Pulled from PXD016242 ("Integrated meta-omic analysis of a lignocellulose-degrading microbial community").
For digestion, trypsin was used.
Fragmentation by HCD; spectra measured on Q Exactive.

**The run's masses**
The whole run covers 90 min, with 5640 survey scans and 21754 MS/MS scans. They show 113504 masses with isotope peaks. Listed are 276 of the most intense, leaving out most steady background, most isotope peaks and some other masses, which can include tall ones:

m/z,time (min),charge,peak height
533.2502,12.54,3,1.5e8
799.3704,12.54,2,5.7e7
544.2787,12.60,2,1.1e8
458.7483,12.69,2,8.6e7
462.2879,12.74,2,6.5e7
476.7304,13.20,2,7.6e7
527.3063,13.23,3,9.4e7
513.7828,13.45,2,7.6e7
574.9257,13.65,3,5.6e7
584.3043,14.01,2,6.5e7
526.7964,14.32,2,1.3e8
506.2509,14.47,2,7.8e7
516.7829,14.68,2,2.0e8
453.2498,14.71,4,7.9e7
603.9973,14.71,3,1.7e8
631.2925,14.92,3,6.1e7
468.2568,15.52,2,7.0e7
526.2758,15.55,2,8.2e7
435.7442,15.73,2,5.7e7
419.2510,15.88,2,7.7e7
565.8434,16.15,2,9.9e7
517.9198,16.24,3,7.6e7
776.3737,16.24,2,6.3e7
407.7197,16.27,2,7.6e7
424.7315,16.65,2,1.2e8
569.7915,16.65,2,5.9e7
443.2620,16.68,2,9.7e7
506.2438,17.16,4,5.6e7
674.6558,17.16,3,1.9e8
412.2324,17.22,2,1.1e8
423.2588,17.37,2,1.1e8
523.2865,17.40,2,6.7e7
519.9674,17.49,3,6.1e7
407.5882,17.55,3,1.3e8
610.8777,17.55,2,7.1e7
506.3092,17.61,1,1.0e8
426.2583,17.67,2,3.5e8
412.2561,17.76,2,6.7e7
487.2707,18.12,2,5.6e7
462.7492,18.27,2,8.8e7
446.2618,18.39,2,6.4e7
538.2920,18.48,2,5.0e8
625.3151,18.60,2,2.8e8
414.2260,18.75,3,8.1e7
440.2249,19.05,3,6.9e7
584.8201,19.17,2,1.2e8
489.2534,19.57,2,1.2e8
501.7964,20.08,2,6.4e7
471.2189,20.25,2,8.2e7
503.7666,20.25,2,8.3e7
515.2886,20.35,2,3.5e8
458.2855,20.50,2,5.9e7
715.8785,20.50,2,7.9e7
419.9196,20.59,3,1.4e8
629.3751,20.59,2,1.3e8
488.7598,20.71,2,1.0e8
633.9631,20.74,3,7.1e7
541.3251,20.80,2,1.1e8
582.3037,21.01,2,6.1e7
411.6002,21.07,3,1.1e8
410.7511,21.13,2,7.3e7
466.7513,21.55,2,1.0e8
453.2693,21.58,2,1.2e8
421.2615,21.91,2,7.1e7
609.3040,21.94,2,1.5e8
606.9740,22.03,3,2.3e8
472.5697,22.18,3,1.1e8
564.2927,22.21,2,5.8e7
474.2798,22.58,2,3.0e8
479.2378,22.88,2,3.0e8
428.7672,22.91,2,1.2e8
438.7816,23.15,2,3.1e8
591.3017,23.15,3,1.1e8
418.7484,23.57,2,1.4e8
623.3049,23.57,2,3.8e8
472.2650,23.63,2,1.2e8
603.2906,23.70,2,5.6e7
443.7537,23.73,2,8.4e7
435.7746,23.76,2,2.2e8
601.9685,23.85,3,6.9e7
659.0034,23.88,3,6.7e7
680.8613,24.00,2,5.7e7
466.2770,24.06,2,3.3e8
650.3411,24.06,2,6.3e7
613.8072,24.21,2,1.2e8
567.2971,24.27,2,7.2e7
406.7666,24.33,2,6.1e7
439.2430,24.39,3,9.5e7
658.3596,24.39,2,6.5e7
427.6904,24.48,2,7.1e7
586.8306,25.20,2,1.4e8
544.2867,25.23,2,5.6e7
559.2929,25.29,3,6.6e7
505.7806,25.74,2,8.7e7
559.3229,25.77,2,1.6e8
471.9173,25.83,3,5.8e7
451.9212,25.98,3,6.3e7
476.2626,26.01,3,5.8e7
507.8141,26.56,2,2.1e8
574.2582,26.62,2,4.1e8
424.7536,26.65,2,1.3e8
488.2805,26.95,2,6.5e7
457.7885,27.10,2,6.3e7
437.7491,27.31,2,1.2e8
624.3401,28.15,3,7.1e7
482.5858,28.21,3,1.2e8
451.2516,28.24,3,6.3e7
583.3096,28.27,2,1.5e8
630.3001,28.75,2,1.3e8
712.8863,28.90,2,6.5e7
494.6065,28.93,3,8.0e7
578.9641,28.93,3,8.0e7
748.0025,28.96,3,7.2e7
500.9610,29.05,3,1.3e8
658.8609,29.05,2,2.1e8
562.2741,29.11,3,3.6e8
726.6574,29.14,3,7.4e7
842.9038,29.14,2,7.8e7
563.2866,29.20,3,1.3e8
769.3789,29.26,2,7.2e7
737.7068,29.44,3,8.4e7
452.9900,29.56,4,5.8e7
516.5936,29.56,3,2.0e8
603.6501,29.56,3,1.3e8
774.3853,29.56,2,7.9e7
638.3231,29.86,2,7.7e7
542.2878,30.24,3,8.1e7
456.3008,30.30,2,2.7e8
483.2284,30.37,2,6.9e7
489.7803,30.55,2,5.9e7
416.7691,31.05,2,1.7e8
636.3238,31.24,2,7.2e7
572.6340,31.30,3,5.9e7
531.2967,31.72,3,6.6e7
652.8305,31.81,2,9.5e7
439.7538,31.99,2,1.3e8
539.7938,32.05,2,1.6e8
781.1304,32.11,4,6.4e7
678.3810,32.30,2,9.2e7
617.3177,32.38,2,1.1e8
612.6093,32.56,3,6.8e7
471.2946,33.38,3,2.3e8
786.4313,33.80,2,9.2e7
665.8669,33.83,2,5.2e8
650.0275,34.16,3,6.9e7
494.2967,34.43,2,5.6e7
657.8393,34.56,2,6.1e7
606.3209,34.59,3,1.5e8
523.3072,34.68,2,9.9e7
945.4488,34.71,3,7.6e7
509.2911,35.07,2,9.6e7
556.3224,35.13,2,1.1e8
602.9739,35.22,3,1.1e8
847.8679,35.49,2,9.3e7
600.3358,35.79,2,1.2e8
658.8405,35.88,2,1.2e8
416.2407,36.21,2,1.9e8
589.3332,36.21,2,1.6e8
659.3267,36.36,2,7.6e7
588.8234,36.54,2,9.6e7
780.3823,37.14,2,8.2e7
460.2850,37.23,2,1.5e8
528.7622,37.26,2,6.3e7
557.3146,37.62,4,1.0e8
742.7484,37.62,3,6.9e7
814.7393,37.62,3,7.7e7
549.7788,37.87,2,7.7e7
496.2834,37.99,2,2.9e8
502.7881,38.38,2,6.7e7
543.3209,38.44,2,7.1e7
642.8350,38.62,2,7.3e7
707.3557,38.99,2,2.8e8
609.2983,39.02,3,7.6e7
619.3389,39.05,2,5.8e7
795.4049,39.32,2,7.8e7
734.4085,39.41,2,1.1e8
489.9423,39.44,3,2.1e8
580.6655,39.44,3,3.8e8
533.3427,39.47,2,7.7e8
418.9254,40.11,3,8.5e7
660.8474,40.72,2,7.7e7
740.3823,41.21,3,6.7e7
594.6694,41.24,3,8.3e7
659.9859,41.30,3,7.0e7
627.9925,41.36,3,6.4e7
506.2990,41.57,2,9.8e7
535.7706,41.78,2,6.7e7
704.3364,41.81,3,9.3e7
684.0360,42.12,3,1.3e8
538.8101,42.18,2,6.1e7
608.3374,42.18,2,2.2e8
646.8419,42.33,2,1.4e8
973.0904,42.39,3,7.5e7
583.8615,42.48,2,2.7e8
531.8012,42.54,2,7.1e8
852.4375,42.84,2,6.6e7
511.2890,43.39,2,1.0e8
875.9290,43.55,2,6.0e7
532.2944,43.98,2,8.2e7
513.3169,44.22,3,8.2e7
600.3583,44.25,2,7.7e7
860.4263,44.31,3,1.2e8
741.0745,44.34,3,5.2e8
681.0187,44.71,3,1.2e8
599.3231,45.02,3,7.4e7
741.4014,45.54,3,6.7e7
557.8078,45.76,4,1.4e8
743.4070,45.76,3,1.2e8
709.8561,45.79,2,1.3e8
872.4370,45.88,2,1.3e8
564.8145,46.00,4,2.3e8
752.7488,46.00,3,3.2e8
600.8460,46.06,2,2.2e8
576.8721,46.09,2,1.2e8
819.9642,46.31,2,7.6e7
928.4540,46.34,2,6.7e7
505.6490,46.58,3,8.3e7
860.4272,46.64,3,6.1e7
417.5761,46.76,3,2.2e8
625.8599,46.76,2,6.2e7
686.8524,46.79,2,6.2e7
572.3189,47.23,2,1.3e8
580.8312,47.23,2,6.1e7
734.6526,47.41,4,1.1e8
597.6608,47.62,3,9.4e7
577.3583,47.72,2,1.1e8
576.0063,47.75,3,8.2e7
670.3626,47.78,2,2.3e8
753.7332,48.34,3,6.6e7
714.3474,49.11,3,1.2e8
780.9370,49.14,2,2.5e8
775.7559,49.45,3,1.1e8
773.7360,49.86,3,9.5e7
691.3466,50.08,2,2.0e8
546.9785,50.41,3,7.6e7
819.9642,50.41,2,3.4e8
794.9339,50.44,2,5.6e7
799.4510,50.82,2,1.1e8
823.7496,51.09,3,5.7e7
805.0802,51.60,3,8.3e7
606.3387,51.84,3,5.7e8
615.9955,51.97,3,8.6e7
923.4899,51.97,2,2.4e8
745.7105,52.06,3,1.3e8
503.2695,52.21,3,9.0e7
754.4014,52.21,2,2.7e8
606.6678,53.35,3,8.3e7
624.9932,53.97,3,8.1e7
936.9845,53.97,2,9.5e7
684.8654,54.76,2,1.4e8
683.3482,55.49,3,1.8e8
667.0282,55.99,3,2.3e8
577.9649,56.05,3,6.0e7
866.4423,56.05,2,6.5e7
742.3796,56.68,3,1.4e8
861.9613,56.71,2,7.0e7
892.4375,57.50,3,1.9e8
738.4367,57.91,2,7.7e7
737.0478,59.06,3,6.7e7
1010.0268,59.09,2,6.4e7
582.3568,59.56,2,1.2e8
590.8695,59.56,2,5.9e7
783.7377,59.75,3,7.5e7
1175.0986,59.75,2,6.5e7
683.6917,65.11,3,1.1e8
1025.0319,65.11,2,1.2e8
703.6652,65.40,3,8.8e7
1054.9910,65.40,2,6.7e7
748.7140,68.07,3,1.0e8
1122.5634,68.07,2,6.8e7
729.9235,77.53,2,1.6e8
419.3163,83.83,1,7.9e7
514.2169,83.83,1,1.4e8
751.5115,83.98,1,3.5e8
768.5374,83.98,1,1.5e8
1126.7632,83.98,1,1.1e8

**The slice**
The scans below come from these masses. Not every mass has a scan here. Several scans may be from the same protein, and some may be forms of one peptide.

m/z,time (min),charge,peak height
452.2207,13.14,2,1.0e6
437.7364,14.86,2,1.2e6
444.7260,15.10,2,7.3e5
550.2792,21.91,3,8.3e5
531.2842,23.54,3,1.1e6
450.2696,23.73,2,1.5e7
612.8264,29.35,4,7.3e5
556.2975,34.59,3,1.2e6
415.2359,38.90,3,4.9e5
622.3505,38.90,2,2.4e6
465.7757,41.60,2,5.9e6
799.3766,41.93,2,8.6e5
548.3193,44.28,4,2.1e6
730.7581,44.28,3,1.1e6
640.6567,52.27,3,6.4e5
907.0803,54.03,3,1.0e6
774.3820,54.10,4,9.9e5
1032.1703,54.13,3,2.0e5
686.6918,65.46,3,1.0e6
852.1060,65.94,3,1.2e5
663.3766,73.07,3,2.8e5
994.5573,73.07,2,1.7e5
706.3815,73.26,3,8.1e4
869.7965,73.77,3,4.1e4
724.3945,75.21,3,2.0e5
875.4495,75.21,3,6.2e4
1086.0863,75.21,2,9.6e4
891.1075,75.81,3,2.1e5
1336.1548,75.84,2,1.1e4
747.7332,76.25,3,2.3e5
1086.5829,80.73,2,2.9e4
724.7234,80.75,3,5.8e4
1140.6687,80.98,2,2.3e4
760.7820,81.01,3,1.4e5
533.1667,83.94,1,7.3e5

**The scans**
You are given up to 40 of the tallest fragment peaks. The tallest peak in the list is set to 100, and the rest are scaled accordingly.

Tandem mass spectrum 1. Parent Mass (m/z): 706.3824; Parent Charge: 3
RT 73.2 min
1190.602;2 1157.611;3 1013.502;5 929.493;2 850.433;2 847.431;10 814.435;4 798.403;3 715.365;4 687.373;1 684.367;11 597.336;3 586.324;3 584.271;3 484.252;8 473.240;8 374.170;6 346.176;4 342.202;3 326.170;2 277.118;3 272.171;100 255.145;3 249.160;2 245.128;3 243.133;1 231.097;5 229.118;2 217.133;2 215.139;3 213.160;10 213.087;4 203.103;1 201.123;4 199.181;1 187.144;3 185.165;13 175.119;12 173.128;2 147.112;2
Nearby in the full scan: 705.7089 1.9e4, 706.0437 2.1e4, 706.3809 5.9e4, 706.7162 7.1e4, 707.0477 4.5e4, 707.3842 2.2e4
Peak assignments: 173.128 = internal-SL-CO; 175.119 = y1; 185.165 = a2; 187.144 = internal-IT-CO; 201.123 = internal-SL; 203.103 = internal-TE-CO; 213.087 = internal-PD; 213.160 = b2; 215.139 = internal-IT; 217.133 = internal-PF-CO; 229.118 = internal-VE; 231.097 = internal-TE; 243.133 = internal-EL; 245.128 = internal-PF; 255.145 = y2-NH3; 272.171 = y2; 277.118 = internal-FE; 326.170 = internal-VEP; 342.202 = b3; 374.170 = internal-EPF; 473.240 = internal-VEPF; 484.252 = y4; 586.324 = b5; 597.336 = y5; 684.367 = y6; 687.373 = a6; 715.365 = b6; 814.435 = b7; 847.431 = y7; 1157.611 = b10; 1190.602 = y10
Call: LVEPFEVITELYSLPDPR 99%

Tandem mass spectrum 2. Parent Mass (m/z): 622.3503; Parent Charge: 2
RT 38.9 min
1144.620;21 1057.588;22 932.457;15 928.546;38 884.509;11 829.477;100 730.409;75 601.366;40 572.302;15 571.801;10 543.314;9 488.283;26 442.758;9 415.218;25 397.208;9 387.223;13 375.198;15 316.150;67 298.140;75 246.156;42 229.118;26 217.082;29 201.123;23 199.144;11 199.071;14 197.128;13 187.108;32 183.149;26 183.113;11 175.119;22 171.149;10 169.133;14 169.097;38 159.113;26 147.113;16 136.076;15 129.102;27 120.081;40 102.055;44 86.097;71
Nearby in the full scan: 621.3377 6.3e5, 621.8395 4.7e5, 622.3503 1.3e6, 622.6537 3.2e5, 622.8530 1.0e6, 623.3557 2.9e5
Peak assignments: 86.097 = imm. L/I; 102.055 = imm. E; 159.113 = a2; 169.097 = b2-H2O; 171.149 = internal-VV-CO; 175.119 = y1; 187.108 = b2; 199.071 = internal-SE-H2O; 199.144 = internal-VV; 201.123 = internal-EV-CO; 217.082 = internal-SE; 229.118 = internal-EV; 246.156 = y2; 298.140 = b3-H2O; 316.150 = b3; 375.198 = y3; 387.223 = a4; 397.208 = b4-H2O; 415.218 = b4; 488.283 = y4; 601.366 = y5; 730.409 = y6; 829.477 = y7; 928.546 = y8; 1057.588 = y9; 1144.620 = y10
Call: VSEVVEIIEAR 99%

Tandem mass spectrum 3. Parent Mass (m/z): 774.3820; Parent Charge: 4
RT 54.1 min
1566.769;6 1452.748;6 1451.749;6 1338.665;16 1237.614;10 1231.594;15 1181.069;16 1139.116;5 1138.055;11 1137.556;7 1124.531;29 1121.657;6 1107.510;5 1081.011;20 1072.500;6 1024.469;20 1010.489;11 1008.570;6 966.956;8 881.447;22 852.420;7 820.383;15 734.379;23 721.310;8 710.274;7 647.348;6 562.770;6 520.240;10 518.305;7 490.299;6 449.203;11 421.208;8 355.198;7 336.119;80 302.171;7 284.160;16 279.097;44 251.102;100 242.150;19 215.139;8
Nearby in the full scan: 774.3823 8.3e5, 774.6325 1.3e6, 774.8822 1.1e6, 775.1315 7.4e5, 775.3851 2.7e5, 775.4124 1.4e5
Peak assignments: 215.139 = internal-LT; 242.150 = internal-GLA; 251.102 = a2; 279.097 = b2; 284.160 = internal-LTS-H2O; 302.171 = internal-LTS; 336.119 = b3; 421.208 = a4; 449.203 = b4; 518.305 = y4; 520.240 = b5; 562.770 = y9++; 647.348 = y5; 734.379 = b7; 852.420 = y14++; 881.447 = y7; 966.956 = y16++; 1010.489 = y8; 1024.469 = y17++; 1072.500 = y18-NH3++; 1081.011 = y18++; 1107.510 = y9-NH3; 1124.531 = y9; 1137.556 = y19++; 1138.055 = y19++ isotope; 1181.069 = b21++; 1231.594 = y21++; 1237.614 = y10; 1338.665 = y11; 1451.749 = y12; 1452.748 = y12 isotope; 1566.769 = y13
Call: DYGLALTSLIDNDHDITINEFSENTKR 99%

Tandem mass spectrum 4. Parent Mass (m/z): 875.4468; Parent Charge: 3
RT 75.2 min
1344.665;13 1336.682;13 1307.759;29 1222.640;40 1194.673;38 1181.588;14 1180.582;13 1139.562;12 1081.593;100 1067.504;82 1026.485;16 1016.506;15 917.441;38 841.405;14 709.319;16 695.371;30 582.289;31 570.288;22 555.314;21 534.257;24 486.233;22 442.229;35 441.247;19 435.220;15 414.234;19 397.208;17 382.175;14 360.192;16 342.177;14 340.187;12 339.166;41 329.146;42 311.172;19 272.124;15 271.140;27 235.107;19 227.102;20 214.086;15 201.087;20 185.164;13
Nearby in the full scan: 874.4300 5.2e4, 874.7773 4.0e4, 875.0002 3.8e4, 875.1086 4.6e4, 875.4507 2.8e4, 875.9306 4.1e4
Peak assignments: 271.140 = b3; 272.124 = internal-EAA; 340.187 = internal-LPE; 342.177 = b4; 441.247 = b5; 442.229 = internal-VEVN; 534.257 = y9++; 570.288 = b6; 582.289 = y10-NH3++; 841.405 = y7; 1026.485 = b10; 1067.504 = y9; 1139.562 = b11; 1180.582 = y10; 1181.588 = y10 isotope; 1336.682 = y12
Call: NGVAVEVNNEIFGVLPEAAEEFFK picked at isotope +2 90%

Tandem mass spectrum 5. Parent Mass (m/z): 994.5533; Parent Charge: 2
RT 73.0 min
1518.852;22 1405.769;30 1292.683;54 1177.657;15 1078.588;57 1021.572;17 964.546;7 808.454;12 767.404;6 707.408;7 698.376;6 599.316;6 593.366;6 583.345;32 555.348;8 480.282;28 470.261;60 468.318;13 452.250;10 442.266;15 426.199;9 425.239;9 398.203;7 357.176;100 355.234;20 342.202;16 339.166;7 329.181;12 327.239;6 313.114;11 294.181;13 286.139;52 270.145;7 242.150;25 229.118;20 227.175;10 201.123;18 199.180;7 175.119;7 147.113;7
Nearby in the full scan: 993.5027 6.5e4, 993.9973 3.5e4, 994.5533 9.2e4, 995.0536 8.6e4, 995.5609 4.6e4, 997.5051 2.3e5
Peak assignments: 147.113 = y1; 199.180 = internal-IL-CO; 201.123 = a2; 227.175 = internal-IL; 229.118 = b2; 242.150 = internal-IGA; 286.139 = b3; 294.181 = y2; 329.181 = a4; 339.166 = b4-H2O; 342.202 = internal-LID; 355.234 = internal-IGAI; 357.176 = b4; 442.266 = a5; 452.250 = b5-H2O; 470.261 = b5; 480.282 = y4; 555.348 = a6; 583.345 = b6; 593.366 = y5; 707.408 = y6; 808.454 = y7; 964.546 = y9; 1021.572 = y10; 1078.588 = y11; 1177.657 = y12; 1292.683 = y13; 1405.769 = y14; 1518.852 = y15
Call: DIGAILIDVGGGVTNISVFK 90%

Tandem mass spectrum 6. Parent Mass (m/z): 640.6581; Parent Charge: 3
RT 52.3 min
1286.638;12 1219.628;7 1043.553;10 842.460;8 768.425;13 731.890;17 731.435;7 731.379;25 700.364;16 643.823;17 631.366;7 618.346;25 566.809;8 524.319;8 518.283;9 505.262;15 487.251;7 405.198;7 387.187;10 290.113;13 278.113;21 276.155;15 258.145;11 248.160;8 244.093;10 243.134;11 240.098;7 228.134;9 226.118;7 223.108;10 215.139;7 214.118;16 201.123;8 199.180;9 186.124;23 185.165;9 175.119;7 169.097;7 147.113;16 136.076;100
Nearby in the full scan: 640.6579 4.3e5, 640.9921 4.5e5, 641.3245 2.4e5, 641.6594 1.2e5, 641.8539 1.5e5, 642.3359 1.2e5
Peak assignments: 136.076 = imm. Y; 147.113 = y1; 186.124 = internal-NV-CO; 214.118 = internal-NV; 215.139 = internal-IE-CO; 228.134 = internal-IN; 243.134 = internal-IE; 244.093 = internal-NE; 258.145 = y2-H2O; 276.155 = y2; 278.113 = internal-YN; 290.113 = b3-H2O; 387.187 = y3-H2O; 405.198 = y3; 518.283 = y4; 631.366 = y5; 643.823 = y10++; 700.364 = y11++; 768.425 = y6; 1043.553 = y8; 1286.638 = y10
Call: GSYNVINEFQHLIEEK 99%

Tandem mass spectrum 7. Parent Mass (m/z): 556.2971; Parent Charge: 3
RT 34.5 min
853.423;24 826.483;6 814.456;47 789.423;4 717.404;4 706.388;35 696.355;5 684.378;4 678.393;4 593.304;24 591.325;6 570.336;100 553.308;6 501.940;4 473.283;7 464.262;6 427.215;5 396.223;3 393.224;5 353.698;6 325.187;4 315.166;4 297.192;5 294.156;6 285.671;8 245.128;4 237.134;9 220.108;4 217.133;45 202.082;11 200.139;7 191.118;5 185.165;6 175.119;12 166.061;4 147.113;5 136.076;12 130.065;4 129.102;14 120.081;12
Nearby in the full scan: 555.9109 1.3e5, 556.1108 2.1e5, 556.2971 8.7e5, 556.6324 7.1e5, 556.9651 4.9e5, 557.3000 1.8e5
Peak assignments: 120.081 = imm. F; 175.119 = y1; 217.133 = internal-PF-CO; 237.134 = b2; 245.128 = internal-PF; 285.671 = y6++; 294.156 = b3; 325.187 = internal-PGGL; 353.698 = b7++; 393.224 = b4; 396.223 = internal-PGGLA; 427.215 = b8++; 464.262 = b5; 473.283 = y5; 553.308 = y6-NH3; 570.336 = y6; 593.304 = b6; 678.393 = a7; 706.388 = b7; 717.404 = y7; 789.423 = b8-CH4SO; 814.456 = y8; 853.423 = b8
Call: VHGVAELM(ox)PFPGGLAR 99%

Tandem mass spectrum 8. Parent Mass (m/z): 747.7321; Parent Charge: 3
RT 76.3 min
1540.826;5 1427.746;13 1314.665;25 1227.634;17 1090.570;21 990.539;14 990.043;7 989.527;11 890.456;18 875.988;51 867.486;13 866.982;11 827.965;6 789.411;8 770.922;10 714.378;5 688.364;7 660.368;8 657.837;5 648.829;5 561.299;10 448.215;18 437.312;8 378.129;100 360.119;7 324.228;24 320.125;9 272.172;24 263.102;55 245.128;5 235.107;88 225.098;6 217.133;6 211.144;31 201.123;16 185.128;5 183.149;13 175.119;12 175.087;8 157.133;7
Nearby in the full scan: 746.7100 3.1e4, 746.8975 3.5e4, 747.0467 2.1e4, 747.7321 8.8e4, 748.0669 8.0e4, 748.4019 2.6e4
Peak assignments: 175.119 = y1; 183.149 = internal-IP-CO; 201.123 = internal-LS; 211.144 = internal-IP; 225.098 = internal-SH; 235.107 = a2; 263.102 = b2; 324.228 = internal-IPL; 360.119 = b3-H2O; 378.129 = b3; 437.312 = internal-IPLL; 448.215 = y4; 561.299 = y5; 648.829 = y12-H2O++; 657.837 = y12++; 660.368 = y6; 714.378 = y13++; 770.922 = y14++; 789.411 = y7; 866.982 = y16-H2O++; 867.486 = y16-H2O++ isotope; 875.988 = y16++; 890.456 = y8; 989.527 = y9; 990.043 = y18++; 990.539 = y18++ isotope; 1090.570 = y10; 1227.634 = y11; 1314.665 = y12; 1427.746 = y13; 1540.826 = y14
Call: DFDIPLLLSHTVTEVLGSER 99%

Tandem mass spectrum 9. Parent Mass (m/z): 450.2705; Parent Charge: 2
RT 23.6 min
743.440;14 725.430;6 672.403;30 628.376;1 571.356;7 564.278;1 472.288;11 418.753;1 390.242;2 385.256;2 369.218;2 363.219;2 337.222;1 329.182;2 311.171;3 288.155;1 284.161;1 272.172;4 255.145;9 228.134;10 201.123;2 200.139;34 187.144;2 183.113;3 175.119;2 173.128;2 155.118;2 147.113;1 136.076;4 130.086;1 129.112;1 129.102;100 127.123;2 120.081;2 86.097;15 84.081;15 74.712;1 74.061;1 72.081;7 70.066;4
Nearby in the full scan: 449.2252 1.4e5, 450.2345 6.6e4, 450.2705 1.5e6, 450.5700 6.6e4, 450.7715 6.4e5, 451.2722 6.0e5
Peak assignments: nothing assigned
Call: not identified

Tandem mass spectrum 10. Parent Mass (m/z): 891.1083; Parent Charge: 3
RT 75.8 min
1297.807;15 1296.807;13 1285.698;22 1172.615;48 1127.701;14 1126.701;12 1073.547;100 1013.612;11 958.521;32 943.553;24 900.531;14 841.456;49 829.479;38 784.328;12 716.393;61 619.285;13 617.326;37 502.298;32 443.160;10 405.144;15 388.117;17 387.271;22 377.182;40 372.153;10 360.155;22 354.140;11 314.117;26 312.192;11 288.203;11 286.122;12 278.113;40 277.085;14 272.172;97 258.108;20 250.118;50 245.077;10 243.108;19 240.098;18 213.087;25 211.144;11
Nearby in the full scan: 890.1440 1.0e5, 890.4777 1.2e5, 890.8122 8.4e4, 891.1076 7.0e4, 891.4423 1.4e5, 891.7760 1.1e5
Peak assignments: 240.098 = internal-QE-H2O; 243.108 = internal-NQ; 245.077 = internal-DE; 250.118 = a2; 258.108 = internal-QE; 277.085 = internal-EM(ox); 278.113 = b2; 288.203 = y2; 360.155 = b3-NH3; 377.182 = b3; 387.271 = y3; 405.144 = internal-QEM(ox); 502.298 = y4; 617.326 = y5; 619.285 = b5; 716.393 = y6; 829.479 = y7; 958.521 = y8; 1073.547 = y9; 1172.615 = y10; 1285.698 = y11
Call: NYVNQSYLQEM(ox)LVDEIVDDVLR 99%

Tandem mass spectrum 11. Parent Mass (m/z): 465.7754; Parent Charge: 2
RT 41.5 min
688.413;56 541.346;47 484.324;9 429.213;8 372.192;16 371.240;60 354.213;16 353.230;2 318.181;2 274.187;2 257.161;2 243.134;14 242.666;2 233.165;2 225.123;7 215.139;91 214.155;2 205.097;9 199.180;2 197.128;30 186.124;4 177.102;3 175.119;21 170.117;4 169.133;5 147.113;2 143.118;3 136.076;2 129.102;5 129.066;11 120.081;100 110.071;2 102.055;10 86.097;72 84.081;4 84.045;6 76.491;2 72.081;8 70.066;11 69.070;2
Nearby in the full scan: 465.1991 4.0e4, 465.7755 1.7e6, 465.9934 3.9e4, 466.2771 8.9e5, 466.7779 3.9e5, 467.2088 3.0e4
Peak assignments: 70.066 = imm. P; 72.081 = imm. V; 84.045 = imm. E-H2O; 86.097 = imm. L/I; 102.055 = a1; 120.081 = imm. F; 169.133 = internal-PV-CO; 175.119 = y1; 177.102 = internal-FG-CO; 197.128 = internal-PV; 205.097 = internal-FG; 215.139 = a2; 225.123 = b2-H2O; 242.666 = y4++; 243.134 = b2; 257.161 = y2-NH3; 274.187 = y2; 318.181 = internal-IFG; 353.230 = y3-H2O; 354.213 = y3-NH3; 371.240 = y3; 372.192 = b3-H2O; 429.213 = b4-H2O; 484.324 = y4; 541.346 = y5; 688.413 = y6
Call: EIFGLPVR 99%

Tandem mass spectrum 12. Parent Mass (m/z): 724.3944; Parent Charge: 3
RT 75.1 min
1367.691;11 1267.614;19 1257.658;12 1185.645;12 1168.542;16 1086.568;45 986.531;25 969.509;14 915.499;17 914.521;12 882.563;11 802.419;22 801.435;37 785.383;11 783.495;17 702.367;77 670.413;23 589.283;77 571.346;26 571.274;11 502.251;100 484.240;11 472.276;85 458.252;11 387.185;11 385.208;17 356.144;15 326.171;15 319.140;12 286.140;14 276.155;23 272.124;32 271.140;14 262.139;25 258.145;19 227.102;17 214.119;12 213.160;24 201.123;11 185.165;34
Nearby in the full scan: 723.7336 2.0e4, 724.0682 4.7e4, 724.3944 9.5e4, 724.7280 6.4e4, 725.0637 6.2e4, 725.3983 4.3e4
Peak assignments: 185.165 = internal-LV-CO; 201.123 = internal-LS; 213.160 = internal-LV; 214.119 = b2; 227.102 = internal-PE; 258.145 = y2-H2O; 271.140 = b3; 272.124 = internal-AEA; 276.155 = y2; 286.140 = y5-H2O++; 319.140 = internal-NGF; 356.144 = internal-PEE; 385.208 = internal-IAEA; 387.185 = y3-H2O; 484.240 = y4-H2O; 502.251 = y4; 571.274 = y5-H2O; 589.283 = y5; 702.367 = y6; 785.383 = b8-NH3; 801.435 = y7; 914.521 = y8; 915.499 = b9; 969.509 = b10-NH3; 986.531 = b10; 1086.568 = y10; 1185.645 = y11; 1257.658 = b13
Call: VNGFIAEALAVGDLVLSPEEK 99%

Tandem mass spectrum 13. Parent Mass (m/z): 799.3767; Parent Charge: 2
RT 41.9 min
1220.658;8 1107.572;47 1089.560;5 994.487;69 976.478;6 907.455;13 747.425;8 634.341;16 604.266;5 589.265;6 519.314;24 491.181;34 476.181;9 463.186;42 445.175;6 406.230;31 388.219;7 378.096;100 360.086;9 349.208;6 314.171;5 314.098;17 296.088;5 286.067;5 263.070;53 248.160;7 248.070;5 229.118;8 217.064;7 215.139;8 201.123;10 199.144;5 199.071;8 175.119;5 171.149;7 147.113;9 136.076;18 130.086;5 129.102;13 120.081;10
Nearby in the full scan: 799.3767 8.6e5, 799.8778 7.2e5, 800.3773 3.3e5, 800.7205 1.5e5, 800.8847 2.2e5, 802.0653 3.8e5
Peak assignments: 129.102 = y1-H2O; 130.086 = y1-NH3; 147.113 = y1; 199.071 = b2-CH4SO; 201.123 = internal-IS; 229.118 = internal-DI; 248.070 = internal-SC(cam); 248.160 = y2; 263.070 = b2; 314.098 = b3-CH4SO; 349.208 = y3; 360.086 = b3-H2O; 378.096 = b3; 388.219 = y4-H2O; 406.230 = y4; 463.186 = a4; 476.181 = internal-SC(cam)ID; 491.181 = b4; 519.314 = y5; 604.266 = b5; 634.341 = y6; 747.425 = y7; 907.455 = y8; 976.478 = y9-H2O; 994.487 = y9; 1089.560 = y10-H2O; 1107.572 = y10; 1220.658 = y11
Call: M(ox)DDIISC(cam)IDIGTTK 99%

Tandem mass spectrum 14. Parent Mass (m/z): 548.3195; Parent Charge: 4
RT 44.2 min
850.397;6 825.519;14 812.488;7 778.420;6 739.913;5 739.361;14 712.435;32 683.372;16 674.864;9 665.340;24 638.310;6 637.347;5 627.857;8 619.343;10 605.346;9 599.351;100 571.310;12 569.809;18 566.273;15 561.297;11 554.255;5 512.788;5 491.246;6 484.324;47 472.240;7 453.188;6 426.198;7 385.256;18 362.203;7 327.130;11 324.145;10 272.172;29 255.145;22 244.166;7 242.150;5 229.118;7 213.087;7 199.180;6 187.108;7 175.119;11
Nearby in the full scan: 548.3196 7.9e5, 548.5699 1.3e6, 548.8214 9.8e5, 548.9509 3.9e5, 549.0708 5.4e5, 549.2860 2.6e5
Peak assignments: 175.119 = y1; 213.087 = internal-PD; 229.118 = internal-VE; 242.150 = internal-QI; 255.145 = y2-NH3; 272.172 = y2; 327.130 = internal-PDN; 385.256 = y3; 426.198 = internal-PDNV; 472.240 = b4; 484.324 = y4; 512.788 = b9++; 554.255 = internal-PDNVQ; 561.297 = b10-NH3++; 569.809 = b10++; 571.310 = b5; 599.351 = y5; 619.343 = b11++; 674.864 = b12-NH3++; 683.372 = b12++; 712.435 = y6; 739.913 = b13++; 812.488 = b7; 825.519 = y7
Call: KVEDVKLPDNVQIIDVIPR 99%

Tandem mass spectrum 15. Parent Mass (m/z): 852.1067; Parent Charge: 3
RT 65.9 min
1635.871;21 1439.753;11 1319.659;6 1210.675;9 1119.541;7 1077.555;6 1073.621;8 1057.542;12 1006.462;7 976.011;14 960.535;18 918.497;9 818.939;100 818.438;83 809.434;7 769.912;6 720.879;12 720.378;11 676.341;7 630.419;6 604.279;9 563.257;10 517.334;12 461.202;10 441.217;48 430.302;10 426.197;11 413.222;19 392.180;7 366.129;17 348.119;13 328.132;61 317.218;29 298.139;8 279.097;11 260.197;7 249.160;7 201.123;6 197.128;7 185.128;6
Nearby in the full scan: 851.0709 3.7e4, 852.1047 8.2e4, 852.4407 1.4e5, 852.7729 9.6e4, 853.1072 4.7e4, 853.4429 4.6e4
Peak assignments: 185.128 = internal-LA; 197.128 = internal-PV; 201.123 = internal-SI; 260.197 = y2; 279.097 = internal-YD; 317.218 = y3; 328.132 = b3; 348.119 = internal-YDS-H2O; 366.129 = internal-YDS; 392.180 = internal-LYD; 413.222 = a4; 426.197 = internal-PVGGD; 430.302 = y4; 441.217 = b4; 517.334 = y5; 563.257 = internal-PVGGDH; 604.279 = b5; 630.419 = y6; 720.378 = y14++; 720.879 = y14++ isotope; 769.912 = y15++; 809.434 = y16-H2O++; 818.438 = y16++; 818.939 = y16++ isotope; 918.497 = y18++; 960.535 = y9; 976.011 = y19++; 1057.542 = y20++; 1073.621 = y10; 1119.541 = b21++; 1210.675 = y11; 1439.753 = y14; 1635.871 = y16
Call: C(pyrocam)LALYDSIPVGGDHITNDISIGLK 70%

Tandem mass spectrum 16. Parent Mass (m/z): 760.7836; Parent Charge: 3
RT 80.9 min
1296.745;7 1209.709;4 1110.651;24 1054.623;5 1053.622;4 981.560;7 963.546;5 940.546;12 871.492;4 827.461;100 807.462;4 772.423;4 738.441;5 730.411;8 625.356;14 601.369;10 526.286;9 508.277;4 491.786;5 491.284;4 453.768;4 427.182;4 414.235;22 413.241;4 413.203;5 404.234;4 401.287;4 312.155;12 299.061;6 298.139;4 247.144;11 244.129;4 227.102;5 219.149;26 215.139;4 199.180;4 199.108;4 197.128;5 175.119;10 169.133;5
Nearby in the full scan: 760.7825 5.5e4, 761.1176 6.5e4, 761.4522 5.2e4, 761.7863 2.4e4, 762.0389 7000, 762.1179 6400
Peak assignments: 169.133 = internal-PV-CO; 175.119 = y1; 197.128 = internal-PV; 199.108 = internal-PE-CO; 215.139 = internal-TL; 219.149 = a2; 227.102 = internal-PE; 244.129 = internal-SVG; 247.144 = b2; 298.139 = internal-PEA; 312.155 = internal-PVD; 401.287 = y3; 413.203 = internal-PVDT; 414.235 = y7++; 427.182 = internal-PEAE; 526.286 = internal-PVDTL; 601.369 = y5; 625.356 = internal-PVDTLV; 730.411 = y6; 772.423 = b7; 827.461 = y7; 871.492 = b8; 940.546 = y8; 1053.622 = y9; 1054.623 = y9 isotope; 1110.651 = y10; 1209.709 = y11; 1296.745 = y12
Call: VFPVDTLVLSVGLLPEAELLR 99%

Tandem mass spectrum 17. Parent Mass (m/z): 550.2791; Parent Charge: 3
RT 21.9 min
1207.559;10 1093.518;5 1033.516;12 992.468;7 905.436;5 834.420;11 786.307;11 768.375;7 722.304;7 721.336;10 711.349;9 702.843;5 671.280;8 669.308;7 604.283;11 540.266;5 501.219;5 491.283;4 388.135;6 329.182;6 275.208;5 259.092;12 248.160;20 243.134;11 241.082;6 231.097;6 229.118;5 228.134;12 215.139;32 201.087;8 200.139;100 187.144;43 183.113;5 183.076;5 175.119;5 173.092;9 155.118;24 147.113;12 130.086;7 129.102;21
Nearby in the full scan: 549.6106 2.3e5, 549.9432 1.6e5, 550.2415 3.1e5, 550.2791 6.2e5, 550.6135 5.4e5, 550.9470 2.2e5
Peak assignments: 129.102 = y1-H2O; 130.086 = y1-NH3; 147.113 = y1; 215.139 = a2; 243.134 = b2; 275.208 = y2; 388.135 = internal-EEE; 491.283 = y4; 501.219 = b4; 702.843 = y12++; 721.336 = y6; 834.420 = y7; 1033.516 = y9
Call: IEEEIAQLDDSEKK picked at isotope +2 99%

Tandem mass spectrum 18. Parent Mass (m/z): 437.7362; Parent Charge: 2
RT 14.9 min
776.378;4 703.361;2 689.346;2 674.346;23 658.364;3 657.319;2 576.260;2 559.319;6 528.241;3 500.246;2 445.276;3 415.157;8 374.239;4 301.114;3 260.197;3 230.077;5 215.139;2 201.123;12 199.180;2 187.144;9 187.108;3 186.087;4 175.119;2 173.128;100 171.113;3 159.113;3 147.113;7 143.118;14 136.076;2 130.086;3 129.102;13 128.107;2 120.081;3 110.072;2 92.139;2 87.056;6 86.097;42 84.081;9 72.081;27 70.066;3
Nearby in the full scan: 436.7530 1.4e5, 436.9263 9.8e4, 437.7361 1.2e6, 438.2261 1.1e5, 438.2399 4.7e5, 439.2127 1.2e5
Peak assignments: 84.081 = imm. K-NH3; 86.097 = imm. L/I; 87.056 = imm. N; 129.102 = y1-H2O; 130.086 = y1-NH3; 147.113 = y1; 173.128 = a2; 186.087 = internal-NA; 201.123 = b2; 230.077 = internal-DN; 260.197 = y2; 301.114 = internal-DNA; 374.239 = y3; 415.157 = internal-DNAN; 445.276 = y4; 559.319 = y5; 657.319 = y6-NH3; 674.346 = y6
Call: SLDNANIK 99%

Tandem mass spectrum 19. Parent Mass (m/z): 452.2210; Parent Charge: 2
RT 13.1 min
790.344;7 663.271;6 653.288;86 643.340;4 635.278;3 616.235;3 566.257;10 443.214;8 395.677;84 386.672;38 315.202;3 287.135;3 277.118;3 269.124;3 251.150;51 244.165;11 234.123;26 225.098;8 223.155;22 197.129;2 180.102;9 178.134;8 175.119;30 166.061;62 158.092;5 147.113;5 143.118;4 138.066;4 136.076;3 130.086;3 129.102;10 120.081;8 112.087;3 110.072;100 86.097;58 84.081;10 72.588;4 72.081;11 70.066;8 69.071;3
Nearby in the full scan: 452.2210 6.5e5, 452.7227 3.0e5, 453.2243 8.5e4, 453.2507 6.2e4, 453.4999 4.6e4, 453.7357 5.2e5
Peak assignments: 86.097 = imm. L/I; 110.072 = imm. H; 112.087 = imm. R-NH3; 120.081 = imm. F; 158.092 = y1-NH3; 175.119 = y1; 223.155 = a2; 225.098 = internal-HS; 251.150 = b2; 277.118 = internal-FE; 287.135 = y2-NH3; 386.672 = y6-H2O++; 395.677 = y6++; 443.214 = p-H2O++; 566.257 = y4; 635.278 = y5-H2O; 653.288 = y5; 790.344 = y6
Call: IHSDFER 98%

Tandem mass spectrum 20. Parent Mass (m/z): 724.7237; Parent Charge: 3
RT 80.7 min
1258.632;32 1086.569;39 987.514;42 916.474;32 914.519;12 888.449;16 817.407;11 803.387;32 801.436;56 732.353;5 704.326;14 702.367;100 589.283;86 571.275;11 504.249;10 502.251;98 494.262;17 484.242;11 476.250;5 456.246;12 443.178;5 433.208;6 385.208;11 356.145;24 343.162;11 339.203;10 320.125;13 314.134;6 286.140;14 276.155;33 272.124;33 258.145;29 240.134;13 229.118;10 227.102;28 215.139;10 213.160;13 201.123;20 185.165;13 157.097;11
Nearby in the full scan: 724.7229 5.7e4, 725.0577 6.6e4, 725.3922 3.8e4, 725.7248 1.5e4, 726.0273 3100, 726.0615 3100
Compared with scan 12, the neutral mass is about 0.99 Da heavier. Shared peaks include scan 12's y2, y4, y5, y6, y7 and y8. Shifted by that mass: scan 12's b3 to 272.124, b9 to 916.474, b10 to 987.514, b13 to 1258.632.
Peak assignments: 157.097 = internal-VG; 185.165 = internal-LV-CO; 201.123 = internal-LS; 213.160 = internal-LV; 227.102 = internal-PE; 229.118 = internal-DL; 258.145 = y2-H2O; 272.124 = b3; 276.155 = y2; 286.140 = y5-H2O++; 314.134 = internal-SPE; 320.125 = internal-N(deam)GF; 343.162 = internal-AVGD; 356.145 = internal-PEE; 385.208 = internal-IAEA; 433.208 = internal-N(deam)GFI; 443.178 = internal-SPEE; 484.242 = y4-H2O; 502.251 = y4; 571.275 = y5-H2O; 589.283 = y5; 702.367 = y6; 732.353 = b7; 801.436 = y7; 803.387 = b8; 914.519 = y8; 916.474 = b9; 987.514 = b10; 1086.569 = p++; 1258.632 = b13
Call: VN(deam)GFIAEALAVGDLVLSPEEK 95%

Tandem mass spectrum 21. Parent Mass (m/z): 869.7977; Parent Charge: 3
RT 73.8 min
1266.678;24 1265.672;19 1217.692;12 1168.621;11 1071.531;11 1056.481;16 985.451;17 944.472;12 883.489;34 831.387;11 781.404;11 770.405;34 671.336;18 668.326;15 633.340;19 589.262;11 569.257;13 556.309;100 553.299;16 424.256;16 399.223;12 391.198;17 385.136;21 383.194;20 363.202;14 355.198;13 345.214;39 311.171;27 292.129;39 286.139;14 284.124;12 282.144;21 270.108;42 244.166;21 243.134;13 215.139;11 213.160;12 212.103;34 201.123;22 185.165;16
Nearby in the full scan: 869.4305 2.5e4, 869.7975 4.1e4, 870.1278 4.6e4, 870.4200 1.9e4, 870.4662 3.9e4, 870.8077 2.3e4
Peak assignments: 270.108 = internal-DPG; 286.139 = internal-GID; 311.171 = internal-PNV; 345.214 = y3; 383.194 = internal-GIDP; 385.136 = internal-DPGD; 399.223 = internal-IGID; 424.256 = internal-PNVL; 553.299 = internal-PNVLE; 556.309 = y5; 589.262 = b5; 633.340 = y12++; 671.336 = y6; 770.405 = y7; 831.387 = b7; 883.489 = y8; 944.472 = b8; 1168.621 = y11; 1265.672 = y12; 1266.678 = y12 isotope
Call: YDPNVLEIIGIDPGDIIVDPNPTK 90%

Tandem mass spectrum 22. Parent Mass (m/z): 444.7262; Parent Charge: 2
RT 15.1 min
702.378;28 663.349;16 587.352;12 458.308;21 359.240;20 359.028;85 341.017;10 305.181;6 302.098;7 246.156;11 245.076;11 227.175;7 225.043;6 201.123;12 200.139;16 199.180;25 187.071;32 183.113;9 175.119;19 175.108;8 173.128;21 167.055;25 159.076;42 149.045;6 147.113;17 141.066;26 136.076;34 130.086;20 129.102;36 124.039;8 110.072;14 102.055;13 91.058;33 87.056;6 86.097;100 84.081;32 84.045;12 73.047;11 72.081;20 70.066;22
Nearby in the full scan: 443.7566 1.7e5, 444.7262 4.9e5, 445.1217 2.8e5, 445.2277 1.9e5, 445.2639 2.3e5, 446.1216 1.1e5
Peak assignments: 72.081 = imm. V; 84.045 = imm. E-H2O; 86.097 = imm. L/I; 102.055 = imm. E; 159.076 = a2; 175.119 = y1; 187.071 = b2; 246.156 = y2; 302.098 = b3; 359.240 = y3; 458.308 = y4; 587.352 = y5; 702.378 = y6
Call: GEDEVIAR 99%

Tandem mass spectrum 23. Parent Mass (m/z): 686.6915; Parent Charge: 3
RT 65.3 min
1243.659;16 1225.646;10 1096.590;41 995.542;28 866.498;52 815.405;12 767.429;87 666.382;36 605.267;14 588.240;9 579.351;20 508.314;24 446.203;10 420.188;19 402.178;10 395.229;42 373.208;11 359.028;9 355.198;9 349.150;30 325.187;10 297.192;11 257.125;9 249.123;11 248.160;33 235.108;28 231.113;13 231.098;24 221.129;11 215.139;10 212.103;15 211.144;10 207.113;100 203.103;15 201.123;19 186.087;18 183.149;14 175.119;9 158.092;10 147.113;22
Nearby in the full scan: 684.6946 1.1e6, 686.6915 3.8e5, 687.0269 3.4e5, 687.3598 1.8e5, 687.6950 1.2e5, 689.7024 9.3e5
Peak assignments: nothing assigned
Call: unknown

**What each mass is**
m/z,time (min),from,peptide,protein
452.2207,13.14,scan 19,IHSDFER,engD
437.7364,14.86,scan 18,SLDNANIK,ftsA
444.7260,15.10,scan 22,GEDEVIAR,Sarcosine oxidase alpha subunit (B5Y792)
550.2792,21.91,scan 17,IEEEIAQLDDSEKK picked at isotope +2,engD
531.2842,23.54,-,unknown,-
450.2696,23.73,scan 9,unknown,-
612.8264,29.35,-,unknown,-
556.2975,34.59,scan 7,VHGVAELM(ox)PFPGGLAR,Sarcosine oxidase alpha subunit (B5Y792)
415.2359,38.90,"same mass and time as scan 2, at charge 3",VSEVVEIIEAR,ftsA
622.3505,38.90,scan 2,VSEVVEIIEAR,ftsA
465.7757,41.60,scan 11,EIFGLPVR,ftsA
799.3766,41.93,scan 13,M(ox)DDIISC(cam)IDIGTTK,ftsA
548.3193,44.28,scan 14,KVEDVKLPDNVQIIDVIPR,ftsA
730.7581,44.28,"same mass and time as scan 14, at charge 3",KVEDVKLPDNVQIIDVIPR,ftsA
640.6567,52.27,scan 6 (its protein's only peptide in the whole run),GSYNVINEFQHLIEEK,(2Fe-2S) ferredoxin domain-containing protein (A3DCJ0) (rests on one peptide)
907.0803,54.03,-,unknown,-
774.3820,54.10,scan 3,DYGLALTSLIDNDHDITINEFSENTKR,ftsA
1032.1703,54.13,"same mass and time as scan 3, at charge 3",DYGLALTSLIDNDHDITINEFSENTKR,ftsA
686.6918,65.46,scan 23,unknown,-
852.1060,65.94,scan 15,C(pyrocam)LALYDSIPVGGDHITNDISIGLK (uncertain),"ftsA, if the peptide is right"
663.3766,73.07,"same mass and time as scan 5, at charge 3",DIGAILIDVGGGVTNISVFK,ftsA
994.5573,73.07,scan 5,DIGAILIDVGGGVTNISVFK,ftsA
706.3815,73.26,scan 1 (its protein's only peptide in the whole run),LVEPFEVITELYSLPDPR,atpI (rests on one peptide)
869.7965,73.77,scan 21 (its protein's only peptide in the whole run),YDPNVLEIIGIDPGDIIVDPNPTK,cipA (rests on one peptide)
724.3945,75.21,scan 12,VNGFIAEALAVGDLVLSPEEK,ftsA
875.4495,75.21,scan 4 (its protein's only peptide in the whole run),NGVAVEVNNEIFGVLPEAAEEFFK picked at isotope +2,(2Fe-2S) ferredoxin domain-containing protein (A3DCJ0) (rests on one peptide)
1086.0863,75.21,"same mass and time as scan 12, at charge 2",VNGFIAEALAVGDLVLSPEEK,ftsA
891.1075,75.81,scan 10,NYVNQSYLQEM(ox)LVDEIVDDVLR,tig
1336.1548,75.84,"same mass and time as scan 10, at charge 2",NYVNQSYLQEM(ox)LVDEIVDDVLR,tig
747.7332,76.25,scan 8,DFDIPLLLSHTVTEVLGSER,Sarcosine oxidase alpha subunit (B5Y792)
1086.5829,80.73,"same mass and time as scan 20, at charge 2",VN(deam)GFIAEALAVGDLVLSPEEK,ftsA
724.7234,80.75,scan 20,VN(deam)GFIAEALAVGDLVLSPEEK,ftsA
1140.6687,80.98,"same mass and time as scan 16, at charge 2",VFPVDTLVLSVGLLPEAELLR,Sarcosine oxidase alpha subunit (B5Y792)
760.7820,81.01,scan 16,VFPVDTLVLSVGLLPEAELLR,Sarcosine oxidase alpha subunit (B5Y792)
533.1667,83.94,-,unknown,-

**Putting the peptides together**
- Scans 2, 3, 5, 11, 12, 13, 14, 18 and 20: 8 peptides of Cell division protein FtsA (ftsA, A3DCK3, Acetivibrio thermocellus). These scans cover residues 1-14, 112-130, 171-219, 257-283, 287-297 and 341-348 of its 413 residues. Scan 15 may belong here too.
- Scans 4 and 6: 2 peptides of (2Fe-2S) ferredoxin domain-containing protein (Cthe_0431, A3DCJ0, Acetivibrio thermocellus). These scans cover residues 16-31 and 51-74 of its 81 residues.
- Scans 7, 8, 16 and 22: 4 peptides of Sarcosine oxidase alpha subunit (COPRO5265_0271, B5Y792, Coprothermobacter proteolyticus). These scans cover residues 174-189, 197-216, 237-257 and 365-372 of its 409 residues.
- Scans 17 and 19: 2 peptides of Ribosome-binding ATPase YchF (engD, L7VN22, Thermoclostridium stercorarium). These scans cover residues 241-254 and 309-315 of its 364 residues.